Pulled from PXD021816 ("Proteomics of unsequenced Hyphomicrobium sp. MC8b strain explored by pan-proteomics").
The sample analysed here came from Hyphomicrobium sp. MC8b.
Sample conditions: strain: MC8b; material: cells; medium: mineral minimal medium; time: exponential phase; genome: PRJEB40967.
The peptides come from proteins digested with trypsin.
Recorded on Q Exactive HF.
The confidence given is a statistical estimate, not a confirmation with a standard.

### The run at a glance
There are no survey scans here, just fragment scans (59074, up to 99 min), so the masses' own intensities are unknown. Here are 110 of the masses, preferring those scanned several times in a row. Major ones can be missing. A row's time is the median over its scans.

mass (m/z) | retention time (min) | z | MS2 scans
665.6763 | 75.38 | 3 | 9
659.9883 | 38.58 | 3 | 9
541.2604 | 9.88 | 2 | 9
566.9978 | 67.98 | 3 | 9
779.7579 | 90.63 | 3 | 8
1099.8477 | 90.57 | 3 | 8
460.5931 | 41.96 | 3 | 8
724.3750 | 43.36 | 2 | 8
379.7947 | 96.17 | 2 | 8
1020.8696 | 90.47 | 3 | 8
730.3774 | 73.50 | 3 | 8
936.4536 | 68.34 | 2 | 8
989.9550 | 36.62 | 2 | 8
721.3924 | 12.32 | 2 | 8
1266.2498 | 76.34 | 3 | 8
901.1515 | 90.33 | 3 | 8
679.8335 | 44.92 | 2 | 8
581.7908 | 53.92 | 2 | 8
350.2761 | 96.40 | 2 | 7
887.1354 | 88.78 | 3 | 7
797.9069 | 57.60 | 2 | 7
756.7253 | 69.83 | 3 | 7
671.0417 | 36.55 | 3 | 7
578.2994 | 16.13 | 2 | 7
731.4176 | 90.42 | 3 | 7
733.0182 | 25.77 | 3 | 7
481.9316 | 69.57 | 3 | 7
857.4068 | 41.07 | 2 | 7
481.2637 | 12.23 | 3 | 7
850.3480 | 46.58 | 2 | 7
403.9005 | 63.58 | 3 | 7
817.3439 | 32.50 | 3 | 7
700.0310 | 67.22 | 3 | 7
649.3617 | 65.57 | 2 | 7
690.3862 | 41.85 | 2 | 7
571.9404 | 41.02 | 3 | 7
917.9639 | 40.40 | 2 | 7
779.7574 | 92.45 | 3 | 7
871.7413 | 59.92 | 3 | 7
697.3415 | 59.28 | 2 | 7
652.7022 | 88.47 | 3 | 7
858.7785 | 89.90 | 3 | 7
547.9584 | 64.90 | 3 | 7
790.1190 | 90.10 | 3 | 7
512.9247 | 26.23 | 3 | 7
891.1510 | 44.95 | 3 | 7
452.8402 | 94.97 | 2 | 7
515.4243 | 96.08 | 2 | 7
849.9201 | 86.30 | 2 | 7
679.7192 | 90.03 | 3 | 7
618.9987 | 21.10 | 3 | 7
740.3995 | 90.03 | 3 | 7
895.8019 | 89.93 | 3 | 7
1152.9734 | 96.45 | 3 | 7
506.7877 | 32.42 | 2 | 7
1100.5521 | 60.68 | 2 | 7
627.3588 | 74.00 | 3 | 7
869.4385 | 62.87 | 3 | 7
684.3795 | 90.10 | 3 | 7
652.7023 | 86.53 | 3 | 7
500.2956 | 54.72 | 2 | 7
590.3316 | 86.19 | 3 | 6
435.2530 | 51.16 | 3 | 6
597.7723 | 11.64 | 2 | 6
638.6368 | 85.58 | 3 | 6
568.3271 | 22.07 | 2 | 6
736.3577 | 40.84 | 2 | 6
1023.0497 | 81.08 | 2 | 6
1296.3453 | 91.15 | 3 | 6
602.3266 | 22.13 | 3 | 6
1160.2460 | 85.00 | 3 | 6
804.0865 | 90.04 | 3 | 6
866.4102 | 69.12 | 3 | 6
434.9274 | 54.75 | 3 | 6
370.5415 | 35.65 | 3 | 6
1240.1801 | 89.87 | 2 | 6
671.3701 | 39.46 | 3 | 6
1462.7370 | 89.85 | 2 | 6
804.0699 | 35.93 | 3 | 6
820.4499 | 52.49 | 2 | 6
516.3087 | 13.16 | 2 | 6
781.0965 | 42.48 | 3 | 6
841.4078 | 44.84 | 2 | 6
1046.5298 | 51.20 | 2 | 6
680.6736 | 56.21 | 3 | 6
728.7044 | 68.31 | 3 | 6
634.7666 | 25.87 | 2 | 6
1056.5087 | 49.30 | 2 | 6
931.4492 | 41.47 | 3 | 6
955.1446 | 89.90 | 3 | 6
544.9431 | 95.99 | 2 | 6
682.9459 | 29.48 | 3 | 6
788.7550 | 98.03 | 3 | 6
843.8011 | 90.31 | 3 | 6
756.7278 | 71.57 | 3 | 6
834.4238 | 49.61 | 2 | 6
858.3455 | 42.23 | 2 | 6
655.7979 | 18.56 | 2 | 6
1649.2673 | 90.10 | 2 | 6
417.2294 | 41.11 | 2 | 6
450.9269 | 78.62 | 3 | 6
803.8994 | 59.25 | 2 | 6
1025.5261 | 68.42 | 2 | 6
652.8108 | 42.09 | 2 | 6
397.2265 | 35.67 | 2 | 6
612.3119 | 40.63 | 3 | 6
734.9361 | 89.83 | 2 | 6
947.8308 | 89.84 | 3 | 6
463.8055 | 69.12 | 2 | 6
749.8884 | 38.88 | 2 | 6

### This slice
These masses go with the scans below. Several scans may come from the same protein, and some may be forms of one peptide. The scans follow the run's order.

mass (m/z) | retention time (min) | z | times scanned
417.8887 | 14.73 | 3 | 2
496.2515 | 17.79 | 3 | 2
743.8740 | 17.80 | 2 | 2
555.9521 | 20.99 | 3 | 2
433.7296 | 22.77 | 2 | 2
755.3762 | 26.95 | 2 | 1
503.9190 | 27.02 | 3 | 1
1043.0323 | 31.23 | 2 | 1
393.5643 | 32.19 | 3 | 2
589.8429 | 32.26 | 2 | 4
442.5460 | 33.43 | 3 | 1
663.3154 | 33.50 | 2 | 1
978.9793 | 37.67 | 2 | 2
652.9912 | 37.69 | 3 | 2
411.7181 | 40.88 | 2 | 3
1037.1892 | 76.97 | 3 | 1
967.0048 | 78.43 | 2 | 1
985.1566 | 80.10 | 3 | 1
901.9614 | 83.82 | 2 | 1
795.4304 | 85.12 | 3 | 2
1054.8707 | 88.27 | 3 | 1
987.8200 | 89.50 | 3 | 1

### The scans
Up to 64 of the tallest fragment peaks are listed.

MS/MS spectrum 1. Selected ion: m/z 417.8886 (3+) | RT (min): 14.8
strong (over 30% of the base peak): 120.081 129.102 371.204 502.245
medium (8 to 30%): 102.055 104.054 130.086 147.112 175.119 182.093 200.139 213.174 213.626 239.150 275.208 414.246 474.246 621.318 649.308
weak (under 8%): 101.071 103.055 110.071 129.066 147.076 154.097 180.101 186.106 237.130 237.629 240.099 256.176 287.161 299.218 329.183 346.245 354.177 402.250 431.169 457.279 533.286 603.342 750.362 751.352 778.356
Ion assignments:
147.112	y1 +K
275.208	y2 +K
346.245	y3 +A
603.342	y5 +EQ
256.176	b2 +VR
371.204	b3 +D
186.106	b3 2+
502.245	b4 +M
649.308	b5 +F
778.356	b6 +E
129.102	y1-H2O
130.086	y1-NH3
457.279	y4-NH3
239.150	b2-NH3
120.081	b2-NH3 2+
354.177	b3-NH3
474.246	a4
621.318	a5
750.362	a6
200.139	internal-AK
101.071	imm(Q)
102.055	imm(E)
104.054	imm(M)
Peptide candidates: {"VRDMFEQAKK": 0.99}
Protein: ATP-dependent zinc metalloprotease FtsH (ftsH, A0A1I7MZQ3, Hyphomicrobium facile)

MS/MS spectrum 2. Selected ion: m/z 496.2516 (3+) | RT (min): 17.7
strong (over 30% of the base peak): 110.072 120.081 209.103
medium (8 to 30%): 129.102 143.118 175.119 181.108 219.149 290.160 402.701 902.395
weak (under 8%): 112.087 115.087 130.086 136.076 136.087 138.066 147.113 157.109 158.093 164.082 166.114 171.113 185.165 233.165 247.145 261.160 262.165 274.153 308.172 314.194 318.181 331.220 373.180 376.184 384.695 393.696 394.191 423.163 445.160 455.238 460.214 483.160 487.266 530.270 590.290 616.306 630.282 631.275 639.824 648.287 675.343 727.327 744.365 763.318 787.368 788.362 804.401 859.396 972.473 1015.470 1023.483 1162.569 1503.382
Ion assignments:
175.119	y1 +R
331.220	y2 +R
166.114	y2 2+
274.153	y4 2+ +TD
804.401	y6 +QE
402.701	y6 2+
460.214	y7 2+ +D
590.290	y9 2+ +FI
639.824	y10 2+ +V
675.343	y11 2+ +A
209.103	b2 +HA
308.172	b3 +V
455.238	b4 +F
157.109	y1-H2O
158.093	y1-NH3
314.194	y2-NH3
530.270	y4-NH3
787.368	y6-NH3
393.696	y6-H2O 2+
394.191	y6-NH3 2+
902.395	y7-NH3
1015.470	y8-NH3
290.160	b3-H2O
1023.483	b9-H2O
181.108	a2
143.118	internal-AV-CO
171.113	internal-AV
219.149	internal-VF-CO
233.165	internal-FI-CO
247.145	internal-VF
261.160	internal-FI
318.181	internal-AVF
373.180	internal-TDR
376.184	internal-FID
110.072	imm(H)
112.087	imm(R-NH3)
120.081	imm(F)
Peptide candidates: {"HAVFIDQETDRR": 0.99}

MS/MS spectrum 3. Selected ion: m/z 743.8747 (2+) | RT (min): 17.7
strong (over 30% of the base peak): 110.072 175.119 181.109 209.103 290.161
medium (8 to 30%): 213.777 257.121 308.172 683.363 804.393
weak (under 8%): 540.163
The same neutral mass as scan 2, at another charge and at about the same time. Shared peaks include that scan's b2, b3, y1 and y6.
Ion assignments:
175.119	y1 +R
804.393	y6
209.103	b2 +HA
308.172	b3 +V
290.161	b3-H2O
181.109	a2
110.072	imm(H)
Peptide candidates: {"HAVFIDQETDRR": 0.90}

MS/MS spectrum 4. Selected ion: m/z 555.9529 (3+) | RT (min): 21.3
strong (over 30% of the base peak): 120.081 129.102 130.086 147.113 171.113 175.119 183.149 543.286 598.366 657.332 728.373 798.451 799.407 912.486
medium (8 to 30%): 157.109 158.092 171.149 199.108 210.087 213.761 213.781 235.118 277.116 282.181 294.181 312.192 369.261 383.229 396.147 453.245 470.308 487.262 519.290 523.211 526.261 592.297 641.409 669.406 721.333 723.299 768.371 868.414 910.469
Ion assignments:
147.113	y1 +K
592.297	y5
721.333	y6 +E
868.414	y7 +F
369.261	b3 +RLV
470.308	b4 +T
598.366	b5 +Q
669.406	b6 +A
798.451	b7 +E
129.102	y1-H2O
130.086	y1-NH3
641.409	a6
120.081	imm(F)
Peptide candidates: {"RLVTQAEFEDSKDK": 0.99}
Protein: ATP-dependent zinc metalloprotease FtsH (ftsH, A0A1I7MZQ3, Hyphomicrobium facile)

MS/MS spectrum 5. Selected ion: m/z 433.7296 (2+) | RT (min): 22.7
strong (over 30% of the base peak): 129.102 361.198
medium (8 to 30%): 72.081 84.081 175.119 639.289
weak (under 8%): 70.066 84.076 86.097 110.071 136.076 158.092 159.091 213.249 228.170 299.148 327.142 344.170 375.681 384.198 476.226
Ion assignments: no assignments
Peptide candidates: no confident match

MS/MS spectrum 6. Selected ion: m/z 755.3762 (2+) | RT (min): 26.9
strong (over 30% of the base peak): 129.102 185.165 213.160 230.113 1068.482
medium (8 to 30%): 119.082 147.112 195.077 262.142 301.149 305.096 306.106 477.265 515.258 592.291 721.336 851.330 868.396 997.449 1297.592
Compared with scan 4, the neutral mass is about 156.10 Da lighter. Shared peaks include scan 4's y1, y5, y6 and y7. Moved by the same mass: that scan's b3 to 213.160 (b2 here).
Ion assignments:
147.112	y1 +K
262.142	y2 +D
477.265	y4 +SK
592.291	y5 +D
721.336	y6 +E
868.396	y7 +F
997.449	y8 +E
1068.482	y9 +A
1297.592	y11 +TQ
213.160	b2 +LV
129.102	y1-H2O
185.165	a2
230.113	internal-TQ
301.149	internal-TQA
Peptide candidates: {"LVTQAEFEDSKDK": 0.99}
Protein: ATP-dependent zinc metalloprotease FtsH (ftsH, A0A1I7MZQ3, Hyphomicrobium facile)

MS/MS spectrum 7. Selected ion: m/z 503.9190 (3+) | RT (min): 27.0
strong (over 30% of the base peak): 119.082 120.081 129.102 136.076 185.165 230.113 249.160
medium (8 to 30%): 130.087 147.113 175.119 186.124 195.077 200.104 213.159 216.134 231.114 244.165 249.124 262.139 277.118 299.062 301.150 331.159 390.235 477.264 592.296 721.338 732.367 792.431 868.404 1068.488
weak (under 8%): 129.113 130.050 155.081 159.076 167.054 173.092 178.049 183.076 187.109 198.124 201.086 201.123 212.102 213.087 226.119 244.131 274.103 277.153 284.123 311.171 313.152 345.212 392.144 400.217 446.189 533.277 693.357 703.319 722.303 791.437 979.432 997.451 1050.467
The same neutral mass as scan 6, in a different charge state and at about the same time. The peaks in common include scan 6's y1, y2, y4, y5, y6, y7, y8 and y9.
Ion assignments:
147.113	y1 +K
262.139	y2 +D
390.235	y3 +K
477.264	y4 +S
592.296	y5 +D
721.338	y6 +E
868.404	y7 +F
997.451	y8 +E
1068.488	y9 +A
213.159	b2 +LV
129.102	y1-H2O
130.087	y1-NH3
244.131	y2-H2O
187.109	y3-NH3 2+
703.319	y6-H2O
979.432	y8-H2O
1050.467	y9-H2O
185.165	a2
173.092	internal-AE-CO
183.076	internal-AE-H2O
198.124	internal-SK-H2O
200.104	internal-QA
201.086	internal-AE
201.123	internal-VT
212.102	internal-TQ-H2O
216.134	internal-SK
230.113	internal-TQ
249.124	internal-EF-CO
277.118	internal-EF
301.150	internal-TQA
313.152	internal-DSK-H2O
331.159	internal-DSK
392.144	internal-FED
400.217	internal-VTQA
446.189	internal-DSKD
120.081	imm(F)
231.114	internal-TQ 13C
Peptide candidates: {"LVTQAEFEDSKDK": 0.99}
Protein: ATP-dependent zinc metalloprotease FtsH (ftsH, A0A1I7MZQ3, Hyphomicrobium facile)

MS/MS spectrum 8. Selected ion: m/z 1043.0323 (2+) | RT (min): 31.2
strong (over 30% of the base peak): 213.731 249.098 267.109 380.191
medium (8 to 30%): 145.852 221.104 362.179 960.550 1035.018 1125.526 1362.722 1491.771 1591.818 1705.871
Ion assignments:
960.550	y9
1362.722	y13
1591.818	y16 +TGA
1705.871	y17 +N
267.109	b2 +EH
380.191	b3 +L
1125.526	b11
249.098	b2-H2O
362.179	b3-H2O
Peptide candidates: {"EHLNTGASSDISQATNIAKK": 0.90}
Protein: ATP-dependent zinc metalloprotease FtsH (ftsH, A0A1I7MZQ3, Hyphomicrobium facile)

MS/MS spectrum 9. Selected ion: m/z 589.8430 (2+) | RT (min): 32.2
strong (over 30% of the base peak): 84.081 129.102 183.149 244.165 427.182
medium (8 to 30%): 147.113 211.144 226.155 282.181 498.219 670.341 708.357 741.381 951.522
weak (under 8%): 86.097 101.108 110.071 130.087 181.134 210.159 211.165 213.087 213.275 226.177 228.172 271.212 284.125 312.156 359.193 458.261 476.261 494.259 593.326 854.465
Ion assignments:
147.113	y1 +K
244.165	y2 +P
359.193	y3 +D
458.261	y4 +V
670.341	y6 +PD
741.381	y7 +A
854.465	y8 +L
951.522	y9 +P
476.261	y9 2+
228.172	b2 +KV
129.102	y1-H2O
130.087	y1-NH3
226.155	y2-H2O
210.159	b2-H2O
211.144	b2-NH3
101.108	a1
282.181	internal-PLA
284.125	internal-APD
312.156	internal-PDV
427.182	internal-PDVD
494.259	internal-PLAPD
593.326	internal-PLAPDV
84.081	imm(K-NH3)
86.097	imm(L/I)
Peptide candidates: {"KVPLAPDVDPK": 0.99}
Protein: ATP-dependent zinc metalloprotease FtsH (ftsH, A0A1I7MZQ3, Hyphomicrobium facile)

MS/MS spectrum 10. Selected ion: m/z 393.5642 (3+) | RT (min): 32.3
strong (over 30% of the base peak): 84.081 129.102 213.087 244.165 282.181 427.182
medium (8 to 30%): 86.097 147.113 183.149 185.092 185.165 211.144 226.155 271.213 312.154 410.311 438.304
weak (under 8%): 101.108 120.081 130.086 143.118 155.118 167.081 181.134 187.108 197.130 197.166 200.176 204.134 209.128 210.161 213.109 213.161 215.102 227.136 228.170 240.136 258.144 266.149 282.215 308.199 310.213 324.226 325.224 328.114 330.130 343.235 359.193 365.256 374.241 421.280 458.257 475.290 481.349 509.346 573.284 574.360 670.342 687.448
Same neutral mass as scan 9, in a different charge state and at about the same time. The peaks in common include scan 9's b2, y1, y2, y3, y4 and y6.
Ion assignments:
147.113	y1 +K
244.165	y2 +P
359.193	y3 +D
458.257	y4 +V
573.284	y5 +D
670.342	y6 +P
228.170	b2 +KV
325.224	b3 +P
438.304	b4 +L
509.346	b5 +A
129.102	y1-H2O
130.086	y1-NH3
226.155	y2-H2O
227.136	y2-NH3
210.161	b2-H2O
211.144	b2-NH3
308.199	b3-NH3
421.280	b4-NH3
101.108	a1
200.176	a2
410.311	a4
481.349	a5
282.181	internal-PLA
310.213	internal-VPL
312.154	internal-PDV
330.130	internal-DVD
427.182	internal-PDVD
84.081	imm(K-NH3)
86.097	imm(L/I)
Peptide candidates: {"KVPLAPDVDPK": 0.99}
Protein: ATP-dependent zinc metalloprotease FtsH (ftsH, A0A1I7MZQ3, Hyphomicrobium facile)

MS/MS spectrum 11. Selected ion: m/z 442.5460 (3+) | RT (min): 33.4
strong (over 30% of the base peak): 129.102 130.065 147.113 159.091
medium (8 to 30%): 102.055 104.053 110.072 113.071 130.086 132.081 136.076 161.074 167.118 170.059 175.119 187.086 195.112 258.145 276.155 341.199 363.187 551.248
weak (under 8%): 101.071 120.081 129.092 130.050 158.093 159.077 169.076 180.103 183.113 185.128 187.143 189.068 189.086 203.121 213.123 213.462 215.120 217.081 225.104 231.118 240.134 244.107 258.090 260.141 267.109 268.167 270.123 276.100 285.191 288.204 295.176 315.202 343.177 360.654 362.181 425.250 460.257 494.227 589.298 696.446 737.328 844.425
Ion assignments: no assignments
Peptide candidates: no confident match

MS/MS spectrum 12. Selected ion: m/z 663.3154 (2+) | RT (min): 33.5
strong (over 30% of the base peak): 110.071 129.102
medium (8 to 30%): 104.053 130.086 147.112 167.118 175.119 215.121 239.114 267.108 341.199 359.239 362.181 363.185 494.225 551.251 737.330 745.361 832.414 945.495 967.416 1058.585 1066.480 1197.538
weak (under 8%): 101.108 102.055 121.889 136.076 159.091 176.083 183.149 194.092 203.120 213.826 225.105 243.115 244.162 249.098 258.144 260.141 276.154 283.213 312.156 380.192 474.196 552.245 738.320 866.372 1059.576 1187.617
Ion assignments: no assignments
Peptide candidates: unidentified

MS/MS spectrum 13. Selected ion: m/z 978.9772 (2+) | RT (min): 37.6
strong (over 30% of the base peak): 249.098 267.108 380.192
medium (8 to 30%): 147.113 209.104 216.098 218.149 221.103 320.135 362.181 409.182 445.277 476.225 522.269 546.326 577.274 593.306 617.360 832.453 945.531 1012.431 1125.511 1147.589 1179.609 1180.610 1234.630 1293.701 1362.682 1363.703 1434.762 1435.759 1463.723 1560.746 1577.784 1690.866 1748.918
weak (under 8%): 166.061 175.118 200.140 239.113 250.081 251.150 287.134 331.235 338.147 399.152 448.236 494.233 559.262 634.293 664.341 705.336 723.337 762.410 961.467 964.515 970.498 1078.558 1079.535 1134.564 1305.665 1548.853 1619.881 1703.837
Relative to scan 8, the neutral mass is about 128.11 Da lighter. Shared peaks include scan 8's b2, b3 and b11. Shifted by that mass: that scan's y9 to 832.453 (y8 here), y13 to 1234.630 (y12 here), y16 to 1463.723 (y15 here), y17 to 1577.784 (y16 here).
Ion assignments:
147.113	y1 +K
218.149	y2 +A
331.235	y3 +I
445.277	y4 +N
546.326	y5 +T
617.360	y6 +A
832.453	y8 +SQ
945.531	y9 +I
1147.589	y11 +SD
1234.630	y12 +S
1305.665	y13 +A
1362.682	y14 +G
1463.723	y15 +T
1577.784	y16 +N
1690.866	y17 +L
267.108	b2 +EH
380.192	b3 +L
494.233	b4 +N
723.337	b7 +TGA
1012.431	b10 +SSD
1125.511	b11 +I
200.140	y2-H2O
522.269	y10-NH3 2+
1560.746	y16-NH3
249.098	b2-H2O
362.181	b3-H2O
476.225	b4-H2O
577.274	b5-H2O
634.293	b6-H2O
705.336	b7-H2O
239.113	a2
216.098	internal-NT
251.150	internal-HL
287.134	internal-SQA
Peptide candidates: {"EHLNTGASSDISQATNIAK": 0.90}
Protein: ATP-dependent zinc metalloprotease FtsH (ftsH, A0A1I7MZQ3, Hyphomicrobium facile)

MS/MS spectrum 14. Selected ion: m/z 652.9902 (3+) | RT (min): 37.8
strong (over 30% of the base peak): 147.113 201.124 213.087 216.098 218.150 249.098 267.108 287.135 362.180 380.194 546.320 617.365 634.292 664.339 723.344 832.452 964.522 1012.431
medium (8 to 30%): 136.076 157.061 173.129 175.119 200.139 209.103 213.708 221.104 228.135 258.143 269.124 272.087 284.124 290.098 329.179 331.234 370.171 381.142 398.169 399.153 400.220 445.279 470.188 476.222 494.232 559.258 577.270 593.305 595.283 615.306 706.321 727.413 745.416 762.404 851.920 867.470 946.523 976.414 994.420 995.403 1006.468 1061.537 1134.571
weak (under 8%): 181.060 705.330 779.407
Same neutral mass as scan 13, at another charge and at about the same time. Recurring here: scan 13's b10, y1, y2, y3, y4, y5, y6 and y8.
Ion assignments:
147.113	y1 +K
218.150	y2 +A
331.234	y3 +I
445.279	y4 +N
546.320	y5 +T
617.365	y6 +A
745.416	y7 +Q
832.452	y8 +S
267.108	b2 +EH
380.194	b3 +L
494.232	b4 +N
595.283	b5 +T
723.344	b7 +GA
362.180	b7 2+
1012.431	b10 +SSD
706.321	b14 2+
200.139	y2-H2O
201.124	y2-NH3
727.413	y7-H2O
249.098	b2-H2O
476.222	b4-H2O
577.270	b5-H2O
634.292	b6-H2O
705.330	b7-H2O
994.420	b10-H2O
995.403	b10-NH3
216.098	internal-NT
228.135	internal-LN
269.124	internal-SQA-H2O
272.087	internal-SSD-H2O
287.135	internal-SQA
290.098	internal-SSD
400.220	internal-ISQA
Peptide candidates: {"EHLNTGASSDISQATNIAK": 0.99}
Protein: ATP-dependent zinc metalloprotease FtsH (ftsH, A0A1I7MZQ3, Hyphomicrobium facile)
Likely also present: HAEALAAITNPTVNSYKR, 3+, precursor 652.68. Ions: y1 175.119, b2 209.103, b6 593.305, b7 664.339, y7 867.470, y8 964.522

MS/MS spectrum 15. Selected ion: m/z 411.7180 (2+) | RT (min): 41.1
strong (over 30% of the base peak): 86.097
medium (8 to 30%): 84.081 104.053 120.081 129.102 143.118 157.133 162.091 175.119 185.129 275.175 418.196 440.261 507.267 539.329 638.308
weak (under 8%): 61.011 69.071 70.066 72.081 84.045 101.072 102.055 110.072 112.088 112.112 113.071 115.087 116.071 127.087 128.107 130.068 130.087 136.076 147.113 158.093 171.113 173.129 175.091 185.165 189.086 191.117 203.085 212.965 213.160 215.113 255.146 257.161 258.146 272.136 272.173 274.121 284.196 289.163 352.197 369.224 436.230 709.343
Ion assignments:
175.119	y1 +R
289.163	y3 +GG
436.230	y4 +F
507.267	y5 +A
638.308	y6 +M
709.343	y7 +A
185.129	b2 +IA
158.093	y1-NH3
215.113	y2-NH3
272.136	y3-NH3
157.133	a2
175.091	internal-AM-CO
203.085	internal-AM
274.121	internal-AMA
86.097	imm(L/I)
104.053	imm(M)
112.088	imm(R-NH3)
120.081	imm(F)
Peptide candidates: {"IAMAFGGR": 0.99}
Protein: ATP-dependent zinc metalloprotease FtsH (ftsH, A0A1I7MZQ3, Hyphomicrobium facile)

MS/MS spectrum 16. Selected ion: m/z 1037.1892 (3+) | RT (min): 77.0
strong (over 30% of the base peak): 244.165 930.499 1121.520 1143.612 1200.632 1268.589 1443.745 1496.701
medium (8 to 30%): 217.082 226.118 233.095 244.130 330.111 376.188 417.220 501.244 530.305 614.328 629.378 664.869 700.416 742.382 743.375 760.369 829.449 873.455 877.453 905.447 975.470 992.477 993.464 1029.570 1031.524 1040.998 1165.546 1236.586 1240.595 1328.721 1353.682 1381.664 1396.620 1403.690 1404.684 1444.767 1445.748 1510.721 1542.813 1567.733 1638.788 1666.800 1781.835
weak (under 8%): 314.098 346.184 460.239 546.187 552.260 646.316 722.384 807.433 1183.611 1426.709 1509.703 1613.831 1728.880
Ion assignments:
346.184	y3 +GNR
417.220	y4 +A
530.305	y5 +I
629.378	y6 +V
700.416	y7 +A
930.499	y9 +SE[Methyl]
1029.570	y10 +V
1143.612	y11 +N
1200.632	y12 +G
1328.721	y13 +K
664.869	y13 2+
1443.745	y14 +D
722.384	y14 2+
1542.813	y15 +V
807.433	y16 2+ +A
1728.880	y17 +D
501.244	b4
614.328	b5 +I
742.382	b6 +Q
905.447	b7 +Y
992.477	b8 +S
1121.520	b9 +E
1268.589	b10 +F
1381.664	b11 +L
1496.701	b12 +D
1567.733	b13 +A
1666.800	b14 +V
1781.835	b15 +D
1040.998	b18 2+ +KGN
1183.611	y12-NH3
1426.709	y14-NH3
552.260	b9-H2O 2+
877.453	a7
1240.595	a10
1353.682	a11
1031.524	prec-NH3 3+
217.082	internal-SE
244.130	internal-DK
376.188	internal-FLD
Peptide candidates: {"RSNE[Methyl]IQYSEFLDAVDKGNVSE[Methyl]AVIAGNR": 0.45, "R[Methyl]SNEIQYSEFLDAVDKGNVSE[Methyl]AVIAGNR": 0.40}
Same sequence; the site is what is uncertain.
Protein: ATP-dependent zinc metalloprotease FtsH (ftsH, A0A1I7MZQ3, Hyphomicrobium facile)

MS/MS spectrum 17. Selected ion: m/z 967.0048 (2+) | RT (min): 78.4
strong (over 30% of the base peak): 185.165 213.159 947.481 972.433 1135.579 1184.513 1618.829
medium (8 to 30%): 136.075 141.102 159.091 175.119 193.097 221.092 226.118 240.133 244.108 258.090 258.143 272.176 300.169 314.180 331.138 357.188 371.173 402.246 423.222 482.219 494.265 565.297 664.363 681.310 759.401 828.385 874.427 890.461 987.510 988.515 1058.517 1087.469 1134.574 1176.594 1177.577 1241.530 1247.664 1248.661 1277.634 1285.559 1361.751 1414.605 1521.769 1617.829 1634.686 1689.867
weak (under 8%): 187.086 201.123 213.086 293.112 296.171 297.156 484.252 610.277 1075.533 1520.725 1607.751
Ion assignments:
175.119	y1 +R
402.246	y4 +AVG
759.401	y7 +EID
874.427	y8 +D
987.510	y9 +I
1134.574	y10 +F
1247.664	y11 +I
1617.829	y14 +PC[Carbamidomethyl]I
314.180	b3 +KNA
226.118	b2-NH3
296.171	b3-H2O
297.156	b3-NH3
988.515	y9 13C
1135.579	y10 13C
1248.661	y11 13C
1618.829	y14 13C
Peptide candidates: {"KNAPC[Carbamidomethyl]IIFIDEIDAVGR at M+2": 0.85, "another sequence or form": 0.15}
Protein: ATP-dependent zinc metalloprotease FtsH (ftsH, A0A1I7MZQ3, Hyphomicrobium facile)

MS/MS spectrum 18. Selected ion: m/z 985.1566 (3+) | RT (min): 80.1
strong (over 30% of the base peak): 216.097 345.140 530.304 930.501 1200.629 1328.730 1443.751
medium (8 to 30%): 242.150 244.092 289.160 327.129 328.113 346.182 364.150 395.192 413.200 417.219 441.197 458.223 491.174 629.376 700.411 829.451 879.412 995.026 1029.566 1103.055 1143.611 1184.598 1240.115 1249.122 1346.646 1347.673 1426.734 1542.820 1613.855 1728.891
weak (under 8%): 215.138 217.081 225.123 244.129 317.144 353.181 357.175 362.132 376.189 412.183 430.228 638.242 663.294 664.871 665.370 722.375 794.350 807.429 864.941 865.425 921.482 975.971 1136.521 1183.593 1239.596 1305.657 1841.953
Ion assignments:
289.160	y2 +NR
346.182	y3 +G
417.219	y4 +A
530.304	y5 +I
629.376	y6 +V
700.411	y7 +A
930.501	y9 +SE[Methyl]
1029.566	y10 +V
1143.611	y11 +N
1200.629	y12 +G
1328.730	y13 +K
664.871	y13 2+
1443.751	y14 +D
722.375	y14 2+
1542.820	y15 +V
1613.855	y16 +A
807.429	y16 2+
1728.891	y17 +D
864.941	y17 2+
1841.953	y18 +L
921.482	y18 2+
995.026	y19 2+ +F
1103.055	y21 2+ +SE
1184.598	y22 2+ +Y
345.140	b3 +SNE[Methyl]
458.223	b4 +I
1183.593	y12-NH3
1426.734	y14-NH3
1239.596	y23-H2O 2+
1240.115	y23-NH3 2+
327.129	b3-H2O
328.113	b3-NH3
441.197	b4-NH3
317.144	a3
430.228	a4
217.081	internal-SE
242.150	internal-IQ
244.129	internal-DK
364.150	internal-SEF
665.370	y13 2+ 13C
Peptide candidates: {"SNE[Methyl]IQYSEFLDAVDKGNVSE[Methyl]AVIAGNR": 0.30, "another sequence or form": 0.70}
Protein: ATP-dependent zinc metalloprotease FtsH (ftsH, A0A1I7MZQ3, Hyphomicrobium facile), if the peptide is right

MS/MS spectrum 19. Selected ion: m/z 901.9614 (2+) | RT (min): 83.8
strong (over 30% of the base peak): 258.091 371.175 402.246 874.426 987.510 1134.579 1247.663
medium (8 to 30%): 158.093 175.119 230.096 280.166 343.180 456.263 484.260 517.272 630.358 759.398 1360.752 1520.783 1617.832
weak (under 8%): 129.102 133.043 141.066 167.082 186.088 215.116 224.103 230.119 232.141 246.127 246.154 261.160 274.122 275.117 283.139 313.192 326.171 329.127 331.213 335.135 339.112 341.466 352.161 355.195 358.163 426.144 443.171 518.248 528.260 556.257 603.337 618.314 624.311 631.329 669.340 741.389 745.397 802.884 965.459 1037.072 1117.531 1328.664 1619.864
Ion assignments:
175.119	y1 +R
232.141	y2 +G
331.213	y3 +V
402.246	y4 +A
517.272	y5 +D
630.358	y6 +I
759.398	y7 +E
874.426	y8 +D
987.510	y9 +I
1134.579	y10 +F
1247.663	y11 +I
1360.752	y12 +I
1520.783	y13 +C[Carbamidomethyl]
1617.832	y14 +P
186.088	b2 +NA
283.139	b3 +P
443.171	b4 +C[Carbamidomethyl]
556.257	b5 +I
669.340	b6 +I
215.116	y2-NH3
741.389	y7-H2O
426.144	b4-NH3
158.093	a2
528.260	a5
230.096	internal-PC[Carbamidomethyl]-CO
246.127	internal-C[Carbamidomethyl]I-CO
258.091	internal-PC[Carbamidomethyl]
261.160	internal-IF
274.122	internal-C[Carbamidomethyl]I
329.127	internal-APC[Carbamidomethyl]
358.163	internal-IDE
371.175	internal-PC[Carbamidomethyl]I
484.260	internal-PC[Carbamidomethyl]II
631.329	internal-PC[Carbamidomethyl]IIF
133.043	imm(C(cam))
Peptide candidates: {"NAPC[Carbamidomethyl]IIFIDEIDAVGR": 0.99}
Protein: ATP-dependent zinc metalloprotease FtsH (ftsH, A0A1I7MZQ3, Hyphomicrobium facile)

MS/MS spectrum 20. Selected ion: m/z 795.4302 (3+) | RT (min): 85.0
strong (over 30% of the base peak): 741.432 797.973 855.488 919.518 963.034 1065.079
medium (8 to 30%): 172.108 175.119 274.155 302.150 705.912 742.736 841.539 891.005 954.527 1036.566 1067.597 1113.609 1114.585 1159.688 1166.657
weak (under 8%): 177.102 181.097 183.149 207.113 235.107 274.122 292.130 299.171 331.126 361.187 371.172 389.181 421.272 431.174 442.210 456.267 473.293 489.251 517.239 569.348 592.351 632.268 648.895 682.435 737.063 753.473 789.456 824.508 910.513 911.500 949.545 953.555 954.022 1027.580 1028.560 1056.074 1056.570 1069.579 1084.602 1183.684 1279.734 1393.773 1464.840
Ion assignments:
175.119	y1 +R
473.293	y4 +AAR
841.539	y8
421.272	y8 2+
1183.684	y11 +VNE
592.351	y11 2+
648.895	y12 2+ +L
705.912	y13 2+ +N
741.432	y14 2+ +A
797.973	y15 2+ +L
855.488	y16 2+ +D
891.005	y17 2+ +A
919.518	y18 2+ +G
963.034	y19 2+ +S
1036.566	y20 2+ +F
1065.079	y21 2+ +G
1113.609	y22 2+ +P
742.736	y22 3+
456.267	y4-NH3
569.348	y5-NH3
682.435	y6-NH3
753.473	y7-NH3
824.508	y8-NH3
953.555	y9-NH3
1067.597	y10-NH3
1166.657	y11-NH3
1464.840	y14-NH3
789.456	y15-NH3 2+
910.513	y18-H2O 2+
954.022	y19-H2O 2+
954.527	y19-NH3 2+
1056.074	y21-H2O 2+
1056.570	y21-NH3 2+
442.210	b5-H2O
207.113	internal-FS-CO
235.107	internal-FS
292.130	internal-GFS
299.171	internal-LAN
302.150	internal-PGF
331.126	internal-SGAD
389.181	internal-PGFS
517.239	internal-PGFSGA
Peptide candidates: {"GTPGFSGADLANLVNEAALLAARR": 0.99}
Protein: ATP-dependent zinc metalloprotease FtsH (ftsH, A0A1I7MZQ3, Hyphomicrobium facile)

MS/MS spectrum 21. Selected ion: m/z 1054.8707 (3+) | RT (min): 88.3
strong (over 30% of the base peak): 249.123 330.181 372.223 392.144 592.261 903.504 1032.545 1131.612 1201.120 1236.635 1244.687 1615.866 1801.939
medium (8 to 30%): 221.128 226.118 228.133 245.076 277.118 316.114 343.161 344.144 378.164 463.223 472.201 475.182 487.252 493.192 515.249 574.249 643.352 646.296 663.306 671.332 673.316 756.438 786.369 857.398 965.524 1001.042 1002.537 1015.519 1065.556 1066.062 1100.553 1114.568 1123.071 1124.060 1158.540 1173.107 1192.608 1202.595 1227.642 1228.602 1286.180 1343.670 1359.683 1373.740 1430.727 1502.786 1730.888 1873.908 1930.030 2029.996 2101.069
Ion assignments:
372.223	y3 +PQK
487.252	y4 +D
643.352	y5 +R
756.438	y6 +L
903.504	y7 +F
1032.545	y8 +E
1131.612	y9 +V
1244.687	y10 +I
1373.740	y11 +E
1502.786	y12 +E
1615.866	y13 +L
1730.888	y14 +D
1801.939	y15 +A
1930.030	y16 +K
965.524	y16 2+
1001.042	y17 2+ +A
1065.556	y18 2+ +E
1123.071	y19 2+ +D
1201.120	y21 2+ +GV
1236.635	y22 2+ +A
1286.180	y23 2+ +V
1343.670	y24 2+ +D
592.261	b5
1015.519	y8-NH3
1192.608	y21-NH3 2+
1227.642	y22-H2O 2+
330.181	b3-H2O
574.249	b5-H2O
673.316	b6-H2O
221.128	internal-TF-CO
226.118	internal-PQ
228.133	internal-VAG
245.076	internal-ED
249.123	internal-TF
277.118	internal-FE
316.114	internal-DEA
343.161	internal-DVAG
344.144	internal-EDV
378.164	internal-TFE
392.144	internal-FED
493.192	internal-TFED
1066.062	y18 2+ 13C
Peptide candidates: {"VTFEDVAGVDEAKADLEEIVEFLRDPQK": 0.99}
Protein: ATP-dependent zinc metalloprotease FtsH (ftsH, A0A1I7MZQ3, Hyphomicrobium facile)

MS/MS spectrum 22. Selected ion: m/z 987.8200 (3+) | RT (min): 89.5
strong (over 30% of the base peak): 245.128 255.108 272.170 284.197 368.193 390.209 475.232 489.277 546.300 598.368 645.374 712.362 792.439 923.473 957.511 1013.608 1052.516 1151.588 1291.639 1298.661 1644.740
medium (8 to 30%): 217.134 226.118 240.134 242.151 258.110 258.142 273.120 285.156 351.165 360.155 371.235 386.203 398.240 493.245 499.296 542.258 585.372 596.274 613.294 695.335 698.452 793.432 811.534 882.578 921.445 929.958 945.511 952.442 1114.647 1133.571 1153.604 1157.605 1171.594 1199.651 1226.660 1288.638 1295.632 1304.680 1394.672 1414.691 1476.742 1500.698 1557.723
Ion assignments:
390.209	y4
489.277	y5 +V
546.300	y6 +G
645.374	y7 +V
792.439	y8 +F
923.473	y9 +M
1052.516	y10 +E
1151.588	y11 +V
1298.661	y12 +F
1500.698	y14 +SD
1557.723	y15 +G
1644.740	y16 +S
929.958	y18 2+ +TI
242.151	b3 +AVA
613.294	b7
712.362	b8 +V
245.128	y2-NH3
1133.571	y11-H2O
921.445	y18-NH3 2+
596.274	b7-NH3
695.335	b8-NH3
258.110	internal-AGE
285.156	internal-ANV
493.245	internal-PFFT
Peptide candidates: {"AVAGEANVPFFTISGSDFVEMFVGVGASR": 0.99}
Protein: ATP-dependent zinc metalloprotease FtsH (ftsH, A0A1I7MZQ3, Hyphomicrobium facile)

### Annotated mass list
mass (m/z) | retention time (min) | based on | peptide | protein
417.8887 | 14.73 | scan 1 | VRDMFEQAKK | ftsH
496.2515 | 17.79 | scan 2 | HAVFIDQETDRR | -
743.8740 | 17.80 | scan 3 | HAVFIDQETDRR | -
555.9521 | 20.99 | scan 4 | RLVTQAEFEDSKDK | ftsH
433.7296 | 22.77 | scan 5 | not assigned | -
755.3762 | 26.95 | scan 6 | LVTQAEFEDSKDK | ftsH
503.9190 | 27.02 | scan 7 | LVTQAEFEDSKDK | ftsH
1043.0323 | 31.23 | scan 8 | EHLNTGASSDISQATNIAKK | ftsH
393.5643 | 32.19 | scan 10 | KVPLAPDVDPK | ftsH
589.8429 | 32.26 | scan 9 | KVPLAPDVDPK | ftsH
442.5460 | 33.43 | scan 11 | not assigned | -
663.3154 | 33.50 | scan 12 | not assigned | -
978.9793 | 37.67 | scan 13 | EHLNTGASSDISQATNIAK | ftsH
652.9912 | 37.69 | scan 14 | EHLNTGASSDISQATNIAK | ftsH
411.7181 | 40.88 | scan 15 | IAMAFGGR | ftsH
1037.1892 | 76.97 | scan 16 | RSNE[Methyl]IQYSEFLDAVDKGNVSE[Methyl]AVIAGNR (site uncertain) | ftsH
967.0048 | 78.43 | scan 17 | KNAPC[Carbamidomethyl]IIFIDEIDAVGR at M+2 | ftsH
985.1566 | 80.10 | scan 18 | SNE[Methyl]IQYSEFLDAVDKGNVSE[Methyl]AVIAGNR (only a guess) | ftsH, if the peptide is right
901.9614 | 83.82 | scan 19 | NAPC[Carbamidomethyl]IIFIDEIDAVGR | ftsH
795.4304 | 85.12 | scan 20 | GTPGFSGADLANLVNEAALLAARR | ftsH
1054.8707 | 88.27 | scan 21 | VTFEDVAGVDEAKADLEEIVEFLRDPQK | ftsH
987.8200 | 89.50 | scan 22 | AVAGEANVPFFTISGSDFVEMFVGVGASR | ftsH

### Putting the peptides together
- Scans 1, 4, 6, 7, 8, 9, 10, 13, 14, 15, 16, 17, 19, 20, 21 and 22: 13 peptides of ATP-dependent zinc metalloprotease FtsH (ftsH, A0A1I7MZQ3, Hyphomicrobium facile). These scans cover residues 33-60, 157-184, 212-266, 345-355, 360-383, 386-399, 474-481 and 491-510 of its 650 residues. Scan 18 may belong here too.